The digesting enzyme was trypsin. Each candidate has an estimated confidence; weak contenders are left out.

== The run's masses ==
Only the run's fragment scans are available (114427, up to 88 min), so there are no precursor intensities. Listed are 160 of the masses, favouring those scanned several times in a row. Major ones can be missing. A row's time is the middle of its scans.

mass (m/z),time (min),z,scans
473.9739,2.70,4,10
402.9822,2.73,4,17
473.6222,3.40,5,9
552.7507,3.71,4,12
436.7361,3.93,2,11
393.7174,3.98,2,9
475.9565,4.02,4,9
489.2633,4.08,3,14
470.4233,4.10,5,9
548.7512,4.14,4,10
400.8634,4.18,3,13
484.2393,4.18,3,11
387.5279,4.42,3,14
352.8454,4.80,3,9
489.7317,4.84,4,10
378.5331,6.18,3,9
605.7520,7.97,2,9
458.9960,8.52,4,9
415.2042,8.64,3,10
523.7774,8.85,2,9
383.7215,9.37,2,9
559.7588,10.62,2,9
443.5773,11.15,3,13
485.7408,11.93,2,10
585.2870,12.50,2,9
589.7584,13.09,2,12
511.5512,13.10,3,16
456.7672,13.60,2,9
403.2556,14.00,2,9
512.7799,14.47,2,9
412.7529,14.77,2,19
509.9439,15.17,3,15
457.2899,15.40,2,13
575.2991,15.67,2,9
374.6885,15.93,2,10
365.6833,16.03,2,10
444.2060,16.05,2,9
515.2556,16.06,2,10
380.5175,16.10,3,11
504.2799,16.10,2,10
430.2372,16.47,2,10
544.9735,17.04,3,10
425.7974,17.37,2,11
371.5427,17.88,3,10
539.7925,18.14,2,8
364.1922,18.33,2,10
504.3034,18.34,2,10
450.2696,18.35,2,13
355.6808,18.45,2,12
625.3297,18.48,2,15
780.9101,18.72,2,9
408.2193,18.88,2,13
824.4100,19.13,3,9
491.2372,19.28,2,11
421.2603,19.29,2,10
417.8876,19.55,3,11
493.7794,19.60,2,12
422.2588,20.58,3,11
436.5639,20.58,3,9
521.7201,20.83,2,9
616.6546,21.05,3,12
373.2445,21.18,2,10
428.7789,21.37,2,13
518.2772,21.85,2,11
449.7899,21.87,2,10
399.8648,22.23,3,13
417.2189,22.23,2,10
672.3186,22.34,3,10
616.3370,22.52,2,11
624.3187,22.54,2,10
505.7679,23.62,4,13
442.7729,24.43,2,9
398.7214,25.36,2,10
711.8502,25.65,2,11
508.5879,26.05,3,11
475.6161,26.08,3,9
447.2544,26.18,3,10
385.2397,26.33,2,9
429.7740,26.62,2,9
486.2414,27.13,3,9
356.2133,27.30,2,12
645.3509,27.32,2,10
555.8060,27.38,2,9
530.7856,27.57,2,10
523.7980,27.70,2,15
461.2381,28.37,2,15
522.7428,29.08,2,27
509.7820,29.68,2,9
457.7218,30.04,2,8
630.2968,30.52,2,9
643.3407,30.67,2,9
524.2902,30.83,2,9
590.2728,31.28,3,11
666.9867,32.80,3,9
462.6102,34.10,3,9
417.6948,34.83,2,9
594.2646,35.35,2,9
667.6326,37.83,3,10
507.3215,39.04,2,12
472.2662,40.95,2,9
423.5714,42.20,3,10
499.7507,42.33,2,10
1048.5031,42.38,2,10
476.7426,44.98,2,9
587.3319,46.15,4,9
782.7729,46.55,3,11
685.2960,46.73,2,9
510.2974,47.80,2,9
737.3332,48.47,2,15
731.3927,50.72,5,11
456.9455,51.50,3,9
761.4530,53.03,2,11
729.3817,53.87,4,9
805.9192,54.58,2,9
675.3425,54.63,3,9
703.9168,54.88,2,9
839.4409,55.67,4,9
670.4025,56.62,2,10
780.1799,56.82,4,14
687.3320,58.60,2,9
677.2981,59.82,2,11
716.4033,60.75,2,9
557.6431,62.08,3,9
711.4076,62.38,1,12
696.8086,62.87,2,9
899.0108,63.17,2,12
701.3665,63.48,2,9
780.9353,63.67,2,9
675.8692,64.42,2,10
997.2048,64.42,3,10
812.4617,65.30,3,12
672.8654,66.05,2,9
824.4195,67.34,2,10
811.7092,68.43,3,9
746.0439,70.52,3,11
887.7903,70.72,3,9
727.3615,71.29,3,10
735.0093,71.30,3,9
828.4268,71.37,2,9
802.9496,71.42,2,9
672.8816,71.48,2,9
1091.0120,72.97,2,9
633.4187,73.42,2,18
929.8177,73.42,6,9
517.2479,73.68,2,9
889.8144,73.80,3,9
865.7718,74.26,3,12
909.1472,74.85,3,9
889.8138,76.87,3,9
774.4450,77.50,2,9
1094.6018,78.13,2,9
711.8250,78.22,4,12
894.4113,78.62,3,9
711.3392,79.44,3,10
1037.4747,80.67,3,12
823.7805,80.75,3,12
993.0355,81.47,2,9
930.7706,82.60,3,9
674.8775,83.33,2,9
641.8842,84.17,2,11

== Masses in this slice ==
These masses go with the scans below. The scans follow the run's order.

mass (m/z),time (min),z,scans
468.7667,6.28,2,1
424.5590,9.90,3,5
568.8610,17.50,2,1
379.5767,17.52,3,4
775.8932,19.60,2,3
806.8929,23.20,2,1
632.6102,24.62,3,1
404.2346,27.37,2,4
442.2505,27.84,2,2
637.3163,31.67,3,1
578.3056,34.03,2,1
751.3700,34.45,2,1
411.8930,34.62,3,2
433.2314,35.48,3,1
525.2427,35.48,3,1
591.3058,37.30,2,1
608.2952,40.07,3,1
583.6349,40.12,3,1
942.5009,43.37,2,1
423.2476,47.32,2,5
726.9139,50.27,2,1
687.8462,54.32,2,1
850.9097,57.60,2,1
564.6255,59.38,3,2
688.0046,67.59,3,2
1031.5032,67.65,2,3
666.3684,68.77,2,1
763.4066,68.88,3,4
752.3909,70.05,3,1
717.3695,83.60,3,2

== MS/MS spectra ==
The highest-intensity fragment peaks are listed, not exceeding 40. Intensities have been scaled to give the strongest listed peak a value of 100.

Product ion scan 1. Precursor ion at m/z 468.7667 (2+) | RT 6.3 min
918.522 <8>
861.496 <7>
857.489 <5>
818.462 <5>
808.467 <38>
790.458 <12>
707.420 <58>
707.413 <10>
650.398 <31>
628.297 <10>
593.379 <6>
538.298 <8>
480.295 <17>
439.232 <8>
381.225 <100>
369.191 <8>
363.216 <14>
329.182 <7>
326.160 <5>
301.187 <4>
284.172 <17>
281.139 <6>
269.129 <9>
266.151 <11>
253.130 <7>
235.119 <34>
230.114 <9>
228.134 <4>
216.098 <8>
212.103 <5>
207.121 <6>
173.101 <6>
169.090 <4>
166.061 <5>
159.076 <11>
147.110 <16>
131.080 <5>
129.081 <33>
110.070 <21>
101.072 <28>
Top candidate: GATGGLVPHK
Estimated confidence: 99%
Assigned peaks: [(284.17, "y2"), (381.23, "y3"), (480.30, "y4"), (593.38, "y5"), (650.40, "y6"), (707.42, "y7"), (808.47, "y8"), (230.11, "b3"), (363.22, "y3-18"), (790.46, "y8-18"), (861.50, "y9-18"), (212.10, "b3-18"), (439.23, "b6-18"), (538.30, "b7-18"), (101.07, "a2"), (131.08, "int(TG-28)"), (159.08, "int(TG)"), (216.10, "int(TGG)"), (228.13, "int(GGL)"), (235.12, "int(PH)"), (329.18, "int(TGGL)"), (110.07, "imm(H)")]

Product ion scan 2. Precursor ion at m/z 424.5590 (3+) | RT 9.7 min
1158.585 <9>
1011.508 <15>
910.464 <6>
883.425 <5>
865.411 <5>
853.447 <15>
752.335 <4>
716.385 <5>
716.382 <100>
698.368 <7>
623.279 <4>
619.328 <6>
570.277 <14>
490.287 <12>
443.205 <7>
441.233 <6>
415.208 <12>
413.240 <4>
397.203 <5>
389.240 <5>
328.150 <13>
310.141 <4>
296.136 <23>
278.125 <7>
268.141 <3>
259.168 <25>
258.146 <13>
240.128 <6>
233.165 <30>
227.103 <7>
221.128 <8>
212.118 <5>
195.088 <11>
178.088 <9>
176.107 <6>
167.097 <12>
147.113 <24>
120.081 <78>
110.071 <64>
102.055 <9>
Top candidate: LFTGHPETLEK
Estimated confidence: 99%
Assigned peaks: [(147.11, "y1"), (389.24, "y3"), (490.29, "y4"), (619.33, "y5"), (716.38, "y6"), (853.45, "y7"), (910.46, "y8"), (1011.51, "y9"), (1158.59, "y10"), (883.43, "b8"), (258.15, "y2-18"), (698.37, "y6-18"), (865.41, "b8-18"), (233.17, "a2"), (195.09, "int(GH)"), (227.10, "int(PE)"), (278.13, "int(TGH-18)"), (296.14, "int(TGH)"), (310.14, "int(PET-18)"), (328.15, "int(PET)"), (441.23, "int(PETL)"), (443.21, "int(FTGH)"), (570.28, "int(PETLE)"), (102.06, "imm(E)"), (110.07, "imm(H)"), (120.08, "imm(F)")]

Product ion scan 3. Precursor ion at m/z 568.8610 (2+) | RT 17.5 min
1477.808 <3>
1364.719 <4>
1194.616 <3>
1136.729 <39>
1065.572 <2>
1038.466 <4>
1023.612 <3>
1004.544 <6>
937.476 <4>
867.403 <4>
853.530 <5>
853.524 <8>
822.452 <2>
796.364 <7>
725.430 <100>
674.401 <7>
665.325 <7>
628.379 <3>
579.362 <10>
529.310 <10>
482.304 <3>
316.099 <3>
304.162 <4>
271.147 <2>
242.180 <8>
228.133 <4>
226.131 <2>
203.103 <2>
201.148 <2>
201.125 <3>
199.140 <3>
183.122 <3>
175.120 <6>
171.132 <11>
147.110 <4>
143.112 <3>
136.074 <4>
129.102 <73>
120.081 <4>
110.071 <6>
Top candidate: LGLKPVPGISR
Estimated confidence: 99%
Assigned peaks: [(175.12, "y1"), (529.31, "y5"), (628.38, "y6"), (725.43, "y7"), (853.52, "y8")]
Looks chimeric with: GAVLAVEKDENPPPIR, charge 3, m/z 568.98; its peaks: b3 228.13, y5 579.36, y7 822.45, y8 937.48, y9 1065.57, y10 1194.62, y12 1364.72, y13 1477.81

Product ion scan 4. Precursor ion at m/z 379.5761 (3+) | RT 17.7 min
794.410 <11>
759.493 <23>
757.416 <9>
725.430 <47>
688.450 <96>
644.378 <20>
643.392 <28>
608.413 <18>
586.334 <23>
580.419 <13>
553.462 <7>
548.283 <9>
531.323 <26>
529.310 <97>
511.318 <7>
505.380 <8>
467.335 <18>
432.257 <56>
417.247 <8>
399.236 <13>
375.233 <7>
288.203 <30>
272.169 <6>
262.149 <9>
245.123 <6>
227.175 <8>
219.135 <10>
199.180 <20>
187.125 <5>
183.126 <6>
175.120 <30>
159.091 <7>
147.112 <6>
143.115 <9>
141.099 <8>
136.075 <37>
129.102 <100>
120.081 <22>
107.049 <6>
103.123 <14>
Same neutral mass as scan 3, at another charge and at about the same time. Shared peaks include that scan's y1, y5 and y7.
Top candidate: LGLKPVPGISR
Estimated confidence: 99%
Assigned peaks: [(175.12, "y1"), (262.15, "y2"), (375.23, "y3"), (432.26, "y4"), (529.31, "y5"), (725.43, "y7"), (608.41, "b6"), (245.12, "y2-17"), (580.42, "a6")]

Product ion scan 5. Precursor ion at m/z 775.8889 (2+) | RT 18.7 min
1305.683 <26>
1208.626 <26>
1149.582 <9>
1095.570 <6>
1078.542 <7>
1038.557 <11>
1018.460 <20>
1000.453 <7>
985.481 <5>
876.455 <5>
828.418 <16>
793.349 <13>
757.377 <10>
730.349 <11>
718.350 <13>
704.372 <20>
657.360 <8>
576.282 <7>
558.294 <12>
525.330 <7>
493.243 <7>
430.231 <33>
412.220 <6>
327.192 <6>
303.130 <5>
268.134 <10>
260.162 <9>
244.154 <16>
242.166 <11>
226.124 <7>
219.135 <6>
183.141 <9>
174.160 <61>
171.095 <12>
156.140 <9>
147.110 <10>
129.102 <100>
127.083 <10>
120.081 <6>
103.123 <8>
Top candidate: STNVATDSSYPAIPK
Estimated confidence: 80%
Also possible: another sequence or form (20%)
Assigned peaks: [(147.11, "y1"), (1078.54, "y10"), (1149.58, "y11"), (303.13, "b3"), (129.10, "y1-18")]

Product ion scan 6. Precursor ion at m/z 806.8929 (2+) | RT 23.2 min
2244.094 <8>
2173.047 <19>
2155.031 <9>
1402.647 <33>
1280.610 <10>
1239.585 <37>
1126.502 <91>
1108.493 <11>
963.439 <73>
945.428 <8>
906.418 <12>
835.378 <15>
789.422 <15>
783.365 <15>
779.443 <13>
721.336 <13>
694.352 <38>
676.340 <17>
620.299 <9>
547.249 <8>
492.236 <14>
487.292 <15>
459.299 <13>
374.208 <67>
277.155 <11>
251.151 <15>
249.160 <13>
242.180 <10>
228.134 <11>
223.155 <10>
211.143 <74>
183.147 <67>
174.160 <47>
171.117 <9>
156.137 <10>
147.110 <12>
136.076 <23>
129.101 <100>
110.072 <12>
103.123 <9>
Top candidate: PLYLYGANTQSEEK
Estimated confidence: 99%
Assigned peaks: [(492.24, "y4"), (721.34, "y6"), (835.38, "y7"), (906.42, "y8"), (963.44, "y9"), (1126.50, "y10"), (1239.59, "y11"), (1402.65, "y12"), (211.14, "b2"), (374.21, "b3"), (487.29, "b4"), (129.10, "y1-18"), (945.43, "y9-18"), (1108.49, "y10-18"), (183.15, "a2"), (459.30, "a4"), (249.16, "int(LY-28)"), (277.16, "int(LY)"), (136.08, "imm(Y)")]

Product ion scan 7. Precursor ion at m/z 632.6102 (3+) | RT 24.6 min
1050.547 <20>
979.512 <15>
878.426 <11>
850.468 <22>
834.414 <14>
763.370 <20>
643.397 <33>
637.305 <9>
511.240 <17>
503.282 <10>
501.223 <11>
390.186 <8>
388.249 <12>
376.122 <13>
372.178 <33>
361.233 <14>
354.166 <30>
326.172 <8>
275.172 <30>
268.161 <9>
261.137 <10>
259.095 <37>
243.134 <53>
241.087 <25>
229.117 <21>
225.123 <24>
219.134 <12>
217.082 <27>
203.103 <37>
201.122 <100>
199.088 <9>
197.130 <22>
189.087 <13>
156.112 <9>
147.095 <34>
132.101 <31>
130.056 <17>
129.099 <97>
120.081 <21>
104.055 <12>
Top candidate: DIGSESTEDQAMEDIKQ
Estimated confidence: 90%
Assigned peaks: [(275.17, "y2"), (388.25, "y3"), (503.28, "y4"), (763.37, "y6"), (834.41, "y7"), (229.12, "b2"), (201.12, "a2"), (104.06, "imm(M)")]

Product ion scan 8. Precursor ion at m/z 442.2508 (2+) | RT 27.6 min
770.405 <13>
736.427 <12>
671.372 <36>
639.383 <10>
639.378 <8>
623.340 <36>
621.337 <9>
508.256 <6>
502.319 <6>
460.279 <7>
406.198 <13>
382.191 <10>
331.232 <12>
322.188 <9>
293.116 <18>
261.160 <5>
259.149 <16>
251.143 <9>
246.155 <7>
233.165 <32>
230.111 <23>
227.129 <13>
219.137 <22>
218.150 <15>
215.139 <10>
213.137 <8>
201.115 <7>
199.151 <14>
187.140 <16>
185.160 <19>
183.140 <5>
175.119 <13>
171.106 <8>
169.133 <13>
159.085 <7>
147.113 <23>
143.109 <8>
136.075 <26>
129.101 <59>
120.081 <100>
Top candidate: FLYEIAK
Estimated confidence: 99%
Assigned peaks: [(147.11, "y1"), (218.15, "y2"), (331.23, "y3"), (460.28, "y4"), (623.34, "y5"), (736.43, "y6"), (261.16, "b2"), (129.10, "y1-18"), (233.17, "a2"), (406.20, "int(LYE)"), (120.08, "imm(F)"), (136.08, "imm(Y)")]

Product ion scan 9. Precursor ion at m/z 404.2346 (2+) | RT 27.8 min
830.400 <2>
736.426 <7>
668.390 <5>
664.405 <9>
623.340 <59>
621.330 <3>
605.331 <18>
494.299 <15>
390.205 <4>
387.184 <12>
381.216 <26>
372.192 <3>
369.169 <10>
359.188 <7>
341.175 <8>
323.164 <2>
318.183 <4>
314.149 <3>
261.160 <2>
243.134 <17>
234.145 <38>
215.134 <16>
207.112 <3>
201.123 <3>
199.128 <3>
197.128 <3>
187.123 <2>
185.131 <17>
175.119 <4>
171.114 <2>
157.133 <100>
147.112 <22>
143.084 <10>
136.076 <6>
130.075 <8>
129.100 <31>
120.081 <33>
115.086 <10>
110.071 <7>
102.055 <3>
Top candidate: AIELFSK
Estimated confidence: 99%
Assigned peaks: [(147.11, "y1"), (234.15, "y2"), (381.22, "y3"), (494.30, "y4"), (623.34, "y5"), (736.43, "y6"), (185.13, "b2"), (605.33, "y5-18"), (157.13, "a2"), (243.13, "int(IE)"), (261.16, "int(LF)"), (372.19, "int(ELF-18)"), (390.21, "int(ELF)"), (102.06, "imm(E)"), (120.08, "imm(F)")]

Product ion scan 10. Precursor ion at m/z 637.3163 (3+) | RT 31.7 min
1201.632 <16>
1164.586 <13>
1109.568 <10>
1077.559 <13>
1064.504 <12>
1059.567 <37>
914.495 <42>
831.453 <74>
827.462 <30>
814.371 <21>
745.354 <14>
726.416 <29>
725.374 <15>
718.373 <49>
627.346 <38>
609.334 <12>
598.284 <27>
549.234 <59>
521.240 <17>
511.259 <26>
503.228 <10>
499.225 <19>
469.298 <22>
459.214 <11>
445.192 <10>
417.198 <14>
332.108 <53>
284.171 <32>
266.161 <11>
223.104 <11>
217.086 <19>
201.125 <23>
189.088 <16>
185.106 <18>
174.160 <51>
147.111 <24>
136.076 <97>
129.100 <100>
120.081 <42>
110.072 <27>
Top candidate: SPENAVFSYSTVETIHK picked at isotope +1
Estimated confidence: 99%
Assigned peaks: [(147.11, "y1"), (284.17, "y2"), (627.35, "y5"), (726.42, "y6"), (827.46, "y7"), (914.50, "y8"), (1077.56, "y9"), (1164.59, "y10"), (598.28, "b6"), (745.35, "b7"), (266.16, "y2-18"), (609.33, "y5-18"), (814.37, "b8-18"), (189.09, "int(ST)"), (201.13, "int(TV)"), (417.20, "int(STVE)"), (110.07, "imm(H)"), (120.08, "imm(F)"), (136.08, "imm(Y)")]

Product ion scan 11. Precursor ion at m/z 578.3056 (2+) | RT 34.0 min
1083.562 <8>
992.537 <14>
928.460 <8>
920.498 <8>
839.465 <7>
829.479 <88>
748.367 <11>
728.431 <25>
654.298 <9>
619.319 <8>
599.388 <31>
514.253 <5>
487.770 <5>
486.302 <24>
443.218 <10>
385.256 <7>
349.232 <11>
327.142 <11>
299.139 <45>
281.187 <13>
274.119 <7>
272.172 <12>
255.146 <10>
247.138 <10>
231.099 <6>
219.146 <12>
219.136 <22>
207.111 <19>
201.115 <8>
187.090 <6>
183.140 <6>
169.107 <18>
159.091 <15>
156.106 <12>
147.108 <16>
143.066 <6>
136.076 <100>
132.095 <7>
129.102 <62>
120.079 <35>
Top candidate: YYTQ(+0.98)ITLPR
Estimated confidence: 99%
Assigned peaks: [(272.17, "y2"), (385.26, "y3"), (486.30, "y4"), (599.39, "y5"), (728.43, "y6"), (829.48, "y7"), (992.54, "y8"), (255.15, "y2-17"), (487.77, "y8-18^2+"), (299.14, "a2"), (231.10, "int(TQ(+0.98))"), (136.08, "imm(Y)")]

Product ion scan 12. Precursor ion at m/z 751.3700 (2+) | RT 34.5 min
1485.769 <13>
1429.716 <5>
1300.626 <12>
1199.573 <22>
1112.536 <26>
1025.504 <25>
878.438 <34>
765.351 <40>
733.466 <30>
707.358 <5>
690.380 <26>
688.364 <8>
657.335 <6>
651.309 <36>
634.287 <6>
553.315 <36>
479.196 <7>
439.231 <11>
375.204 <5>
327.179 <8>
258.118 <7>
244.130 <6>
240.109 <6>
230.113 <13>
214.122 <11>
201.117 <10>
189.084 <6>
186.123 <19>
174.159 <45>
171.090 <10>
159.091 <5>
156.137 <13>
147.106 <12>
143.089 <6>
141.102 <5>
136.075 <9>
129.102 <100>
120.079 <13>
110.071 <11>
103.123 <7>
Top candidate: LSTSSFINPDYTR picked at isotope +1
Estimated confidence: 99%
Assigned peaks: [(439.23, "y3"), (651.31, "y5"), (765.35, "y6"), (878.44, "y7"), (1025.50, "y8"), (1112.54, "y9"), (1199.57, "y10"), (1300.63, "y11"), (634.29, "y5-17"), (375.20, "int(FIN)"), (120.08, "imm(F)"), (136.08, "imm(Y)")]

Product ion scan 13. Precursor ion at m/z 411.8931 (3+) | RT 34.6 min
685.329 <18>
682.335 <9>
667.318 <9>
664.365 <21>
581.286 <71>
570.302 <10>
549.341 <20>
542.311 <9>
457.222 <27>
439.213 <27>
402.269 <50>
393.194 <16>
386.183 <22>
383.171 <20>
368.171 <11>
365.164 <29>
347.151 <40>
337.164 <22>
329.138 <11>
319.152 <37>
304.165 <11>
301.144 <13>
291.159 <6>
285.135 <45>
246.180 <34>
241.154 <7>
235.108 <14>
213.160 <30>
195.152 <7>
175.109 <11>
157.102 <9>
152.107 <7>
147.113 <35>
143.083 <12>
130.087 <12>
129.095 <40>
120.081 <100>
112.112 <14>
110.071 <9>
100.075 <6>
Top candidate: FHTAIDFGVVK
Estimated confidence: 99%
Assigned peaks: [(147.11, "y1"), (246.18, "y2"), (402.27, "y4"), (549.34, "y5"), (664.37, "y6"), (285.14, "b2"), (386.18, "b3"), (457.22, "b4"), (570.30, "b5"), (685.33, "b6"), (130.09, "y1-17"), (368.17, "b3-18"), (439.21, "b4-18"), (667.32, "b6-18"), (542.31, "a5"), (304.17, "int(FGV)"), (110.07, "imm(H)"), (120.08, "imm(F)")]

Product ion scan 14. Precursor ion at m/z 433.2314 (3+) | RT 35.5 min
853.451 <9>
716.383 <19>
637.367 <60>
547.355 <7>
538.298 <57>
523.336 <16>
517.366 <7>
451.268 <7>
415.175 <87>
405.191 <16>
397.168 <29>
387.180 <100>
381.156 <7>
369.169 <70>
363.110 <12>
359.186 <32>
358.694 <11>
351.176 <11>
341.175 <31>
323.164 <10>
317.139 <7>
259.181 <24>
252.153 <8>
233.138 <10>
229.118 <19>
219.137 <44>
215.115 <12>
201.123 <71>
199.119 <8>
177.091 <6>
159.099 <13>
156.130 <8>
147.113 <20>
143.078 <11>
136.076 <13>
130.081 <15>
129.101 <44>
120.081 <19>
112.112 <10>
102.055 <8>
Top candidate: (+26.02)-LFTGHPETLEK
Estimated confidence: 35%
Also possible: another sequence or form (65%)
Assigned peaks: [(147.11, "y1"), (716.38, "y6"), (358.69, "y6^2+"), (853.45, "y7"), (129.10, "y1-18"), (112.11, "a1"), (259.18, "a2"), (102.06, "imm(E)"), (120.08, "imm(F)")]

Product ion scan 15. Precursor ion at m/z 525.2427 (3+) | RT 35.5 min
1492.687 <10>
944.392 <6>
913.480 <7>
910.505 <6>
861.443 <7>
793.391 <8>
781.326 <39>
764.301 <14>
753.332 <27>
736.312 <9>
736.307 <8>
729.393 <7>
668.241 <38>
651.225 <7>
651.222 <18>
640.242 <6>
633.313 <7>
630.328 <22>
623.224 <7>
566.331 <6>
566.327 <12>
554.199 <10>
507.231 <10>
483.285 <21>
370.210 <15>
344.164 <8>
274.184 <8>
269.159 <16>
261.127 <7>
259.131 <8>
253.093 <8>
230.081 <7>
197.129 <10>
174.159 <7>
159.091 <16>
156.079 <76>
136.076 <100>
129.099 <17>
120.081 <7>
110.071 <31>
Top candidate: WDHDNIYM(+15.99)ITIH
Estimated confidence: 99%
Assigned peaks: [(156.08, "y1"), (269.16, "y2"), (370.21, "y3"), (483.29, "y4"), (630.33, "y5"), (793.39, "y6"), (554.20, "b4"), (668.24, "b5"), (781.33, "b6"), (944.39, "b7"), (566.33, "y5-64"), (729.39, "y6-64"), (651.22, "b5-17"), (764.30, "b6-17"), (753.33, "a6"), (253.09, "int(DH)"), (261.13, "int(M(+15.99)I)"), (110.07, "imm(H)"), (136.08, "imm(Y)"), (159.09, "imm(W)")]

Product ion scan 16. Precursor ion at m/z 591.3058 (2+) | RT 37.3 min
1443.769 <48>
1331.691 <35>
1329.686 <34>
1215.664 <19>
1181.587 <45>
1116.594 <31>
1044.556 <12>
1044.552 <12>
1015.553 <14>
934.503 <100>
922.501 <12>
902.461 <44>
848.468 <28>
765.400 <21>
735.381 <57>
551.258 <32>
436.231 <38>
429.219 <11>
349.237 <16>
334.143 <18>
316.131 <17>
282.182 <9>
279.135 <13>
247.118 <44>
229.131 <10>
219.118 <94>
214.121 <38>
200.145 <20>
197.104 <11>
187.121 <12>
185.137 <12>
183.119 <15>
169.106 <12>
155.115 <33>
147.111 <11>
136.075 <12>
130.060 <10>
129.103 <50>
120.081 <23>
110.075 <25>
Top candidate: M(+15.99)VSIAIN(+0.98)GFGR
Estimated confidence: 60%
Also possible: another sequence or form (40%)
Assigned peaks: [(436.23, "y4"), (551.26, "y5"), (735.38, "y7"), (848.47, "y8"), (334.14, "b3"), (316.13, "b3-18"), (429.22, "b4-18"), (219.12, "a2"), (120.08, "imm(F)")]

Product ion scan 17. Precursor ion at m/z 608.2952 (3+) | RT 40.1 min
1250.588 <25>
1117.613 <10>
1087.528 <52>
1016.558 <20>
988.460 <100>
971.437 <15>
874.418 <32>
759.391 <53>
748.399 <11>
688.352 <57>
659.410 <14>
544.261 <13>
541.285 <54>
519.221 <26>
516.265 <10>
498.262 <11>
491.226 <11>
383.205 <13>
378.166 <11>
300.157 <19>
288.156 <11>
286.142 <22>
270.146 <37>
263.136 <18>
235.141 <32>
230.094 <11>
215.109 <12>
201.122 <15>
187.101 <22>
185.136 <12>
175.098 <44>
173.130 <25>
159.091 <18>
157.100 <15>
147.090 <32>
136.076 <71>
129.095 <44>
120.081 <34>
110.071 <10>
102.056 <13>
Top candidate: SSLADVYVNDAFGTAHR
Estimated confidence: 99%
Assigned peaks: [(541.29, "y5"), (688.35, "y6"), (759.39, "y7"), (874.42, "y8"), (988.46, "y9"), (1087.53, "y10"), (1250.59, "y11"), (288.16, "b3"), (971.44, "y9-17"), (270.15, "b3-18"), (173.13, "int(SL-28)"), (201.12, "int(SL)"), (286.14, "int(ADV)"), (300.16, "int(LAD)"), (378.17, "int(DVY)"), (110.07, "imm(H)"), (120.08, "imm(F)"), (136.08, "imm(Y)")]

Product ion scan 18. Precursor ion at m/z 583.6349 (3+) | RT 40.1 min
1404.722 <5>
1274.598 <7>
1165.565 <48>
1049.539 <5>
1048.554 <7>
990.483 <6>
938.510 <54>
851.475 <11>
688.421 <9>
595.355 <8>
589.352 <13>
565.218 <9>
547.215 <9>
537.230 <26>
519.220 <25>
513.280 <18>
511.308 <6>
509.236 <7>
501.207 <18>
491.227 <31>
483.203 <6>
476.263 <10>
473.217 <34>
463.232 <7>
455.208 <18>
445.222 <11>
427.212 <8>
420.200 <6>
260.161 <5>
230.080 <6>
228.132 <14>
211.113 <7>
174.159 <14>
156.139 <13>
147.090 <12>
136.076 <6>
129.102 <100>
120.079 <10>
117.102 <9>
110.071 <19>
Top candidate: NDLLSTIHSVTASSSSK picked at isotope +2
Estimated confidence: 60%
Also possible: another sequence or form (40%)
Assigned peaks: [(427.21, "y9^2+"), (990.48, "y10"), (1404.72, "y14"), (230.08, "b2"), (129.10, "y1-18"), (1274.60, "y13-17"), (110.07, "imm(H)")]

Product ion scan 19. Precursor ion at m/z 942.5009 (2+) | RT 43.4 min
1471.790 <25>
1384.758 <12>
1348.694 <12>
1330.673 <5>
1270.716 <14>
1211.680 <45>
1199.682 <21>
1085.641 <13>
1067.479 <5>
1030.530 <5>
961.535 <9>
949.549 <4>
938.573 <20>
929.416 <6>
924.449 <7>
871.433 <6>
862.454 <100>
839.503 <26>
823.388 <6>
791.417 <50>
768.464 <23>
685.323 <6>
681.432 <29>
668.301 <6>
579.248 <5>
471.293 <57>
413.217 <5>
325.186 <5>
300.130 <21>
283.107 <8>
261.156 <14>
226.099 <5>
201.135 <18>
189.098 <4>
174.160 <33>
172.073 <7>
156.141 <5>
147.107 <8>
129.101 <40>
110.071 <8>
Top candidate: GNQLSNANFVASPLPINK
Estimated confidence: 99%
Assigned peaks: [(261.16, "y2"), (471.29, "y4"), (681.43, "y6"), (768.46, "y7"), (839.50, "y8"), (938.57, "y9"), (1085.64, "y10"), (1199.68, "y11"), (1270.72, "y12"), (1384.76, "y13"), (1471.79, "y14"), (172.07, "b2"), (300.13, "b3"), (413.22, "b4"), (685.32, "b7"), (283.11, "b3-17"), (668.30, "b7-17"), (929.42, "b9-17"), (325.19, "int(PIN)")]

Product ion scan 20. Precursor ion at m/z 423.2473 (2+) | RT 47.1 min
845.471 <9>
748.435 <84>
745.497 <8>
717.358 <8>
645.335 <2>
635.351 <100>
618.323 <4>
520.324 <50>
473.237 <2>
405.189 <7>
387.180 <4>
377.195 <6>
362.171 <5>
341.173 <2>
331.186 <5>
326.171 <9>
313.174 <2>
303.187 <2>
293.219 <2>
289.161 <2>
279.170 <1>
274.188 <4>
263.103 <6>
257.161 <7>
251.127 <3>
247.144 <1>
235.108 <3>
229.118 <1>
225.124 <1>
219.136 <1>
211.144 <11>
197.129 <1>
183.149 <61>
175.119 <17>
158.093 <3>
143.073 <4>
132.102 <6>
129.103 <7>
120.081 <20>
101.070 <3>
Top candidate: PLDFVVR
Estimated confidence: 99%
Assigned peaks: [(175.12, "y1"), (274.19, "y2"), (520.32, "y4"), (635.35, "y5"), (748.44, "y6"), (211.14, "b2"), (326.17, "b3"), (473.24, "b4"), (158.09, "y1-17"), (257.16, "y2-17"), (618.32, "y5-17"), (183.15, "a2"), (229.12, "int(LD)"), (235.11, "int(DF-28)"), (247.14, "int(FV)"), (263.10, "int(DF)"), (362.17, "int(DFV)"), (120.08, "imm(F)")]

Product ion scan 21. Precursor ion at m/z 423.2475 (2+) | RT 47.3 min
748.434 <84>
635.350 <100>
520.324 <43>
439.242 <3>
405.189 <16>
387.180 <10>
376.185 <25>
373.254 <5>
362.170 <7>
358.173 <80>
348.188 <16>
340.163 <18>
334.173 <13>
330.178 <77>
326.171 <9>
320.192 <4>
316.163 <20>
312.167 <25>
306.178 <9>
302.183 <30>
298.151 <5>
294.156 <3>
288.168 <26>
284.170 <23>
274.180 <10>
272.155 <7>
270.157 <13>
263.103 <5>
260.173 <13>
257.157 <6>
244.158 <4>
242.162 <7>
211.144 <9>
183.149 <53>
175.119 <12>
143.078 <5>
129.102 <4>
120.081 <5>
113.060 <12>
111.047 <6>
Same precursor as scan 20 and at about the same time. Shared peaks include scan 20's b2, b3, y1, y4, y5 and y6.
Top candidate: PLDFVVR
Estimated confidence: 98%
Assigned peaks: [(175.12, "y1"), (373.25, "y3"), (520.32, "y4"), (635.35, "y5"), (748.43, "y6"), (211.14, "b2"), (326.17, "b3"), (183.15, "a2"), (362.17, "int(DFV)"), (376.19, "int(LDF)"), (120.08, "imm(F)")]

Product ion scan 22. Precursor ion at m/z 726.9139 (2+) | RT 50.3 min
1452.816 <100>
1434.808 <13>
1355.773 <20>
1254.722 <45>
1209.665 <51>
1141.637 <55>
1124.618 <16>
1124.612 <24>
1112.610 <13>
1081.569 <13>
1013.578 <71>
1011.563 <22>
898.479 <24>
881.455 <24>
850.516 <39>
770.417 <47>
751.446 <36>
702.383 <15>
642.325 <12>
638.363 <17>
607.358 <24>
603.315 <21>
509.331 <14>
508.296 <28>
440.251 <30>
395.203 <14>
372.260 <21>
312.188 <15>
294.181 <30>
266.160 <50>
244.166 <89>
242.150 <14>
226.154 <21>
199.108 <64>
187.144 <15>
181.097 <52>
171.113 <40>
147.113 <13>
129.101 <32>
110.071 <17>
Top candidate: PTIQYVLEHKPK
Estimated confidence: 99%
Assigned peaks: [(147.11, "y1"), (244.17, "y2"), (372.26, "y3"), (638.36, "y5"), (751.45, "y6"), (850.52, "y7"), (1013.58, "y8"), (1141.64, "y9"), (1254.72, "y10"), (1355.77, "y11"), (199.11, "b2"), (440.25, "b4"), (603.32, "b5"), (702.38, "b6"), (1081.57, "b9"), (1209.67, "b10"), (129.10, "y1-18"), (226.15, "y2-18"), (1124.61, "y9-17"), (181.10, "b2-18"), (294.18, "b3-18"), (171.11, "a2"), (1452.82, "p"), (242.15, "int(IQ)"), (266.16, "int(HK)"), (395.20, "int(EHK)"), (110.07, "imm(H)")]

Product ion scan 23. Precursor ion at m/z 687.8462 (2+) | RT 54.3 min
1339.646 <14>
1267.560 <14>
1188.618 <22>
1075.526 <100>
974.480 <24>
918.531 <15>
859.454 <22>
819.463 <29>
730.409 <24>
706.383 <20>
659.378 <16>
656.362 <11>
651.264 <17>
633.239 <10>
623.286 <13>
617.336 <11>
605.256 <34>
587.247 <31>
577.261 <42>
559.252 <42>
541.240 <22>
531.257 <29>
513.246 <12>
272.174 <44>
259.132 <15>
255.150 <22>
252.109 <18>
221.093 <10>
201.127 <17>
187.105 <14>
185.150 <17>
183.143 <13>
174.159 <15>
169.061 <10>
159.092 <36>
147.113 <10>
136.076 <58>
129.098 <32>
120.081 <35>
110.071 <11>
Top candidate: WLTDEALEELR
Estimated confidence: 99%
Assigned peaks: [(659.38, "y5"), (730.41, "y6"), (859.45, "y7"), (974.48, "y8"), (1075.53, "y9"), (1188.62, "y10"), (272.17, "a2"), (159.09, "imm(W)")]

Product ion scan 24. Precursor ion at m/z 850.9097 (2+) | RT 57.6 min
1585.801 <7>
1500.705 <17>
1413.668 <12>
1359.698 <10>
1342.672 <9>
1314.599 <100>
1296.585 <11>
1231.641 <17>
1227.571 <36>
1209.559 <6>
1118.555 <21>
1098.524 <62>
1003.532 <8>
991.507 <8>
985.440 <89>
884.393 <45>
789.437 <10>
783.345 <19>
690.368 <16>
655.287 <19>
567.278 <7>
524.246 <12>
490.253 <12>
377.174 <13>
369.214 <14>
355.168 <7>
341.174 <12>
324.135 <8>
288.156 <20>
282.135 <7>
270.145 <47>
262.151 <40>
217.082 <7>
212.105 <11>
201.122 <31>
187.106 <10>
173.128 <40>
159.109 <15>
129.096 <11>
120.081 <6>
Top candidate: SLSVSELTTQMFDSR
Estimated confidence: 99%
Assigned peaks: [(262.15, "y2"), (377.17, "y3"), (524.25, "y4"), (655.29, "y5"), (783.35, "y6"), (884.39, "y7"), (985.44, "y8"), (1098.52, "y9"), (1227.57, "y10"), (1314.60, "y11"), (1413.67, "y12"), (1500.71, "y13"), (201.12, "b2"), (288.16, "b3"), (1209.56, "y10-18"), (1296.59, "y11-18"), (270.15, "b3-18"), (369.21, "b4-18"), (173.13, "a2"), (217.08, "int(SE)"), (120.08, "imm(F)")]

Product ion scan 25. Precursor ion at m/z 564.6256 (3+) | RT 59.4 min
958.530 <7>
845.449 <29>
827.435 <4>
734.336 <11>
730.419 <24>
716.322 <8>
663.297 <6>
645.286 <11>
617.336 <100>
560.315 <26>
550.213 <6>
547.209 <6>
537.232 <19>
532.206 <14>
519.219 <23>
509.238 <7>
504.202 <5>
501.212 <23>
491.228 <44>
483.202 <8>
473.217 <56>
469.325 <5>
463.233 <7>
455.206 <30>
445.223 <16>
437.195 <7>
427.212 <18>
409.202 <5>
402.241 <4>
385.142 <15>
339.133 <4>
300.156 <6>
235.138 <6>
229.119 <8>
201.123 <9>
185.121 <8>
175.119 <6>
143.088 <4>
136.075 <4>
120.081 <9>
Top candidate: ETGDFLALDLGGTNLR
Estimated confidence: 99%
Assigned peaks: [(175.12, "y1"), (560.32, "y5"), (617.34, "y6"), (730.42, "y7"), (845.45, "y8"), (958.53, "y9"), (550.21, "b5"), (663.30, "b6"), (734.34, "b7"), (827.44, "y8-18"), (532.21, "b5-18"), (645.29, "b6-18"), (716.32, "b7-18"), (201.12, "int(LD-28)"), (229.12, "int(LD)"), (300.16, "int(ALD)"), (120.08, "imm(F)")]

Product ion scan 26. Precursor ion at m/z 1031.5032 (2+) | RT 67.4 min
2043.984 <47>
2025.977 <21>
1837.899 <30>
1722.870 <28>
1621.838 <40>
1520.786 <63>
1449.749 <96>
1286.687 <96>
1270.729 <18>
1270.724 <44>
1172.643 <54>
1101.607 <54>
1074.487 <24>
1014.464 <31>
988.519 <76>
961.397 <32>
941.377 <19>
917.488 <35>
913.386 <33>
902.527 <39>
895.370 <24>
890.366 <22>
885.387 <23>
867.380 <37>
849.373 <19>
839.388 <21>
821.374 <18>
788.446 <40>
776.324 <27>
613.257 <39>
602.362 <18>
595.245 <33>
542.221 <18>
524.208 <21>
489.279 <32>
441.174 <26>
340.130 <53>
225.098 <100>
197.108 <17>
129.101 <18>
Top candidate: SHDTTAYNALAEWLGTVGR
Estimated confidence: 99%
Assigned peaks: [(489.28, "y5"), (602.36, "y6"), (788.45, "y7"), (917.49, "y8"), (988.52, "y9"), (1101.61, "y10"), (1172.64, "y11"), (1286.69, "y12"), (1449.75, "y13"), (1520.79, "y14"), (1621.84, "y15"), (1722.87, "y16"), (1837.90, "y17"), (225.10, "b2"), (340.13, "b3"), (441.17, "b4"), (542.22, "b5"), (613.26, "b6"), (776.32, "b7"), (890.37, "b8"), (961.40, "b9"), (1074.49, "b10"), (524.21, "b5-18"), (595.25, "b6-18")]

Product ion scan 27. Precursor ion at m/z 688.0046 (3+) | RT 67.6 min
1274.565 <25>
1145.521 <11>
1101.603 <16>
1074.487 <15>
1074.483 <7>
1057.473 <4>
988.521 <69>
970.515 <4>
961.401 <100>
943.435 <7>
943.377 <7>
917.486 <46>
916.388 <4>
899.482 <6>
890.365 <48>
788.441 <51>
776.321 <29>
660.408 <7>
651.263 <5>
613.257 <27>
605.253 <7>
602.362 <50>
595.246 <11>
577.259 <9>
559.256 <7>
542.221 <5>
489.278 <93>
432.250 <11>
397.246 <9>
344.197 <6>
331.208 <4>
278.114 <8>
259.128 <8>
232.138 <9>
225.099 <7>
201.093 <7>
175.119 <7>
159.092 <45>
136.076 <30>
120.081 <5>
Same neutral mass as scan 26, in a different charge state and at about the same time. Shared peaks include that scan's b9, b10, y5, y6, y7, y8, y9 and y10.
Top candidate: SHDTTAYNALAEWLGTVGR
Estimated confidence: 99%
Assigned peaks: [(175.12, "y1"), (232.14, "y2"), (331.21, "y3"), (489.28, "y5"), (602.36, "y6"), (788.44, "y7"), (917.49, "y8"), (988.52, "y9"), (1101.60, "y10"), (225.10, "b2"), (542.22, "b5"), (613.26, "b6"), (776.32, "b7"), (890.37, "b8"), (961.40, "b9"), (1074.49, "b10"), (1145.52, "b11"), (1274.57, "b12"), (970.52, "y9-18"), (595.25, "b6-18"), (278.11, "int(YN)"), (136.08, "imm(Y)"), (159.09, "imm(W)")]

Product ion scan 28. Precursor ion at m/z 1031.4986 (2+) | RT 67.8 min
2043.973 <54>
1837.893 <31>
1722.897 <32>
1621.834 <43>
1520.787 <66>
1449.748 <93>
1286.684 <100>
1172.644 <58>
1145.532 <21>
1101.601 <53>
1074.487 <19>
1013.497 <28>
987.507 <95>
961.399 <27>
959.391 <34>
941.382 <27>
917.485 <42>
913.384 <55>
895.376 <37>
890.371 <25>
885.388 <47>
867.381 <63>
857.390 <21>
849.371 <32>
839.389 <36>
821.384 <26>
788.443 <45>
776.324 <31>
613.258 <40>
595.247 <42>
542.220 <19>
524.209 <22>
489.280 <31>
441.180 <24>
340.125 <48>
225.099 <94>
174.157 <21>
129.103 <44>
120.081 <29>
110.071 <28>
Same precursor as scan 26 and at about the same time. Shared peaks include scan 26's y10, y11, y12, y13, y14, y15, y16 and y17.
Top candidate: SHDTTAYNALAEWLGTVGR
Estimated confidence: 99%
Assigned peaks: [(489.28, "y5"), (788.44, "y7"), (917.49, "y8"), (1101.60, "y10"), (1172.64, "y11"), (1286.68, "y12"), (1449.75, "y13"), (1520.79, "y14"), (1621.83, "y15"), (1722.90, "y16"), (1837.89, "y17"), (225.10, "b2"), (340.13, "b3"), (542.22, "b5"), (613.26, "b6"), (776.32, "b7"), (890.37, "b8"), (961.40, "b9"), (1074.49, "b10"), (1145.53, "b11"), (524.21, "b5-18"), (595.25, "b6-18"), (857.39, "b16-18^2+"), (110.07, "imm(H)")]

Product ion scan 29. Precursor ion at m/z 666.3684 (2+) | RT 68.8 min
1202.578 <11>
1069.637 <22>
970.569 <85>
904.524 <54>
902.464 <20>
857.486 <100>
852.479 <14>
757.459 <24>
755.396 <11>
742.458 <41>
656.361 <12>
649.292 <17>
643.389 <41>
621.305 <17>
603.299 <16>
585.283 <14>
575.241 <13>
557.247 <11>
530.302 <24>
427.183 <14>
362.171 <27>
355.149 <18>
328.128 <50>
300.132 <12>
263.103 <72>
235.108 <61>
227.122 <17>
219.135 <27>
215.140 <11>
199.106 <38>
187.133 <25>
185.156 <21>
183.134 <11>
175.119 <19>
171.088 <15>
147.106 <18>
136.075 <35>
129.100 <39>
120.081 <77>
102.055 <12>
Top candidate: DFVIDVLQQVR
Estimated confidence: 99%
Assigned peaks: [(175.12, "y1"), (530.30, "y4"), (643.39, "y5"), (742.46, "y6"), (857.49, "y7"), (970.57, "y8"), (1069.64, "y9"), (263.10, "b2"), (362.17, "b3"), (235.11, "a2"), (120.08, "imm(F)")]

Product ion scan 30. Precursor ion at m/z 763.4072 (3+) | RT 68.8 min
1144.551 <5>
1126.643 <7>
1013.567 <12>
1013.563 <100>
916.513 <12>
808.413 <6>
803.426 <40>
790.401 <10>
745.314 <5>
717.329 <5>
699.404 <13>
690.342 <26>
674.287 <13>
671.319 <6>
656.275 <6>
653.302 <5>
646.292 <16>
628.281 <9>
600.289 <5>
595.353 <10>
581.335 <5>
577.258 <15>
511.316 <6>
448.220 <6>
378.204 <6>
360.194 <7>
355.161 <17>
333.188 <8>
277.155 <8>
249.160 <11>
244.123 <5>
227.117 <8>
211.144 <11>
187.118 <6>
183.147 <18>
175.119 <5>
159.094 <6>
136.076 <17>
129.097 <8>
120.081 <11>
Top candidate: IYTISETPEQLPILIEDASR
Estimated confidence: 99%
Assigned peaks: [(175.12, "y1"), (333.19, "y3"), (448.22, "y4"), (577.26, "y5"), (690.34, "y6"), (803.43, "y7"), (916.51, "y8"), (1013.56, "y9"), (1126.64, "y10"), (277.16, "b2"), (378.20, "b3"), (808.41, "b7"), (360.19, "b3-18"), (790.40, "b7-18"), (1144.55, "b10-18"), (249.16, "a2"), (211.14, "int(LP)"), (355.16, "int(PEQ)"), (136.08, "imm(Y)")]

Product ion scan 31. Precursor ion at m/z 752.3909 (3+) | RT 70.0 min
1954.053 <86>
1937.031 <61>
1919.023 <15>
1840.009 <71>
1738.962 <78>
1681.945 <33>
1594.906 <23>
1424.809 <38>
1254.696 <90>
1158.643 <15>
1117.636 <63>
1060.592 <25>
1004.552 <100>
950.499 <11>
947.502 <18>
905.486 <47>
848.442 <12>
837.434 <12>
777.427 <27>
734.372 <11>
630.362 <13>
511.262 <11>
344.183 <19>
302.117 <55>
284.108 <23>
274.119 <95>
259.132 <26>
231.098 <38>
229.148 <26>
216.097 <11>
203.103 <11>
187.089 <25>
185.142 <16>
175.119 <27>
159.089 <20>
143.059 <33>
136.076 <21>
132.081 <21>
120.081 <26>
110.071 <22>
Top candidate: DWNTGSGLGLHIVQFNILDR
Estimated confidence: 99%
Assigned peaks: [(175.12, "y1"), (630.36, "y5"), (777.43, "y6"), (905.49, "y7"), (1004.55, "y8"), (1117.64, "y9"), (1254.70, "y10"), (1424.81, "y12"), (1594.91, "y14"), (1681.95, "y15"), (1738.96, "y16"), (1840.01, "y17"), (1954.05, "y18"), (302.12, "b2"), (1937.03, "y18-17"), (274.12, "a2"), (216.10, "int(NT)"), (110.07, "imm(H)"), (120.08, "imm(F)")]

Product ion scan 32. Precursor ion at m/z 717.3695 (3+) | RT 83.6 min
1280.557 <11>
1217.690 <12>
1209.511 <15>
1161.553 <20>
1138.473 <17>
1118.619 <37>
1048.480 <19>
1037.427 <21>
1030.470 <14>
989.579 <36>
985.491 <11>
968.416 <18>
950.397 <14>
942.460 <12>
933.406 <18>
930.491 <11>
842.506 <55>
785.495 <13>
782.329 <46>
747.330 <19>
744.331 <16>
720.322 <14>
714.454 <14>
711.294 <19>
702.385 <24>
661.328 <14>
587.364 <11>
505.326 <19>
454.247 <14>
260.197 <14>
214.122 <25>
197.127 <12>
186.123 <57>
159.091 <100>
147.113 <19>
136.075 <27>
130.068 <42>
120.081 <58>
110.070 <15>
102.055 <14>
Top candidate: NVAGFEEWVEFGANQLVIK
Estimated confidence: 99%
Assigned peaks: [(147.11, "y1"), (260.20, "y2"), (714.45, "y6"), (785.50, "y7"), (842.51, "y8"), (989.58, "y9"), (1118.62, "y10"), (1217.69, "y11"), (702.39, "y12^2+"), (214.12, "b2"), (747.33, "b7"), (933.41, "b8"), (186.12, "a2"), (102.06, "imm(E)"), (120.08, "imm(F)"), (159.09, "imm(W)")]

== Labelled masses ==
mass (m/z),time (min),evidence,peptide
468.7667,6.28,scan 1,GATGGLVPHK
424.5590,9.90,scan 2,LFTGHPETLEK
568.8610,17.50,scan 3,LGLKPVPGISR
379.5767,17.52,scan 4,LGLKPVPGISR
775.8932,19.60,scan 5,STNVATDSSYPAIPK (uncertain)
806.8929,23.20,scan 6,PLYLYGANTQSEEK
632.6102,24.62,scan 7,DIGSESTEDQAMEDIKQ
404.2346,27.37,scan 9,AIELFSK
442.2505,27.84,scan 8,FLYEIAK
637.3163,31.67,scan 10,SPENAVFSYSTVETIHK picked at isotope +1
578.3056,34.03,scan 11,YYTQ(+0.98)ITLPR
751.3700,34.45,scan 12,LSTSSFINPDYTR picked at isotope +1
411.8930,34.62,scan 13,FHTAIDFGVVK
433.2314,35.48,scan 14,(+26.02)-LFTGHPETLEK (only a guess)
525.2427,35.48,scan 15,WDHDNIYM(+15.99)ITIH
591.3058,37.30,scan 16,M(+15.99)VSIAIN(+0.98)GFGR (uncertain)
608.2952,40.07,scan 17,SSLADVYVNDAFGTAHR
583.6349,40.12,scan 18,NDLLSTIHSVTASSSSK picked at isotope +2 (uncertain)
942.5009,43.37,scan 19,GNQLSNANFVASPLPINK
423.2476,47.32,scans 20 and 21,PLDFVVR
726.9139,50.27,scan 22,PTIQYVLEHKPK
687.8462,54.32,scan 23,WLTDEALEELR
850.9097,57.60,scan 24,SLSVSELTTQMFDSR
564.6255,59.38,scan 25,ETGDFLALDLGGTNLR
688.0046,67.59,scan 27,SHDTTAYNALAEWLGTVGR
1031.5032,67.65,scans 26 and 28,SHDTTAYNALAEWLGTVGR
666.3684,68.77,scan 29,DFVIDVLQQVR
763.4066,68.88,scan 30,IYTISETPEQLPILIEDASR
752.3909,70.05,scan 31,DWNTGSGLGLHIVQFNILDR
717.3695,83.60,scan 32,NVAGFEEWVEFGANQLVIK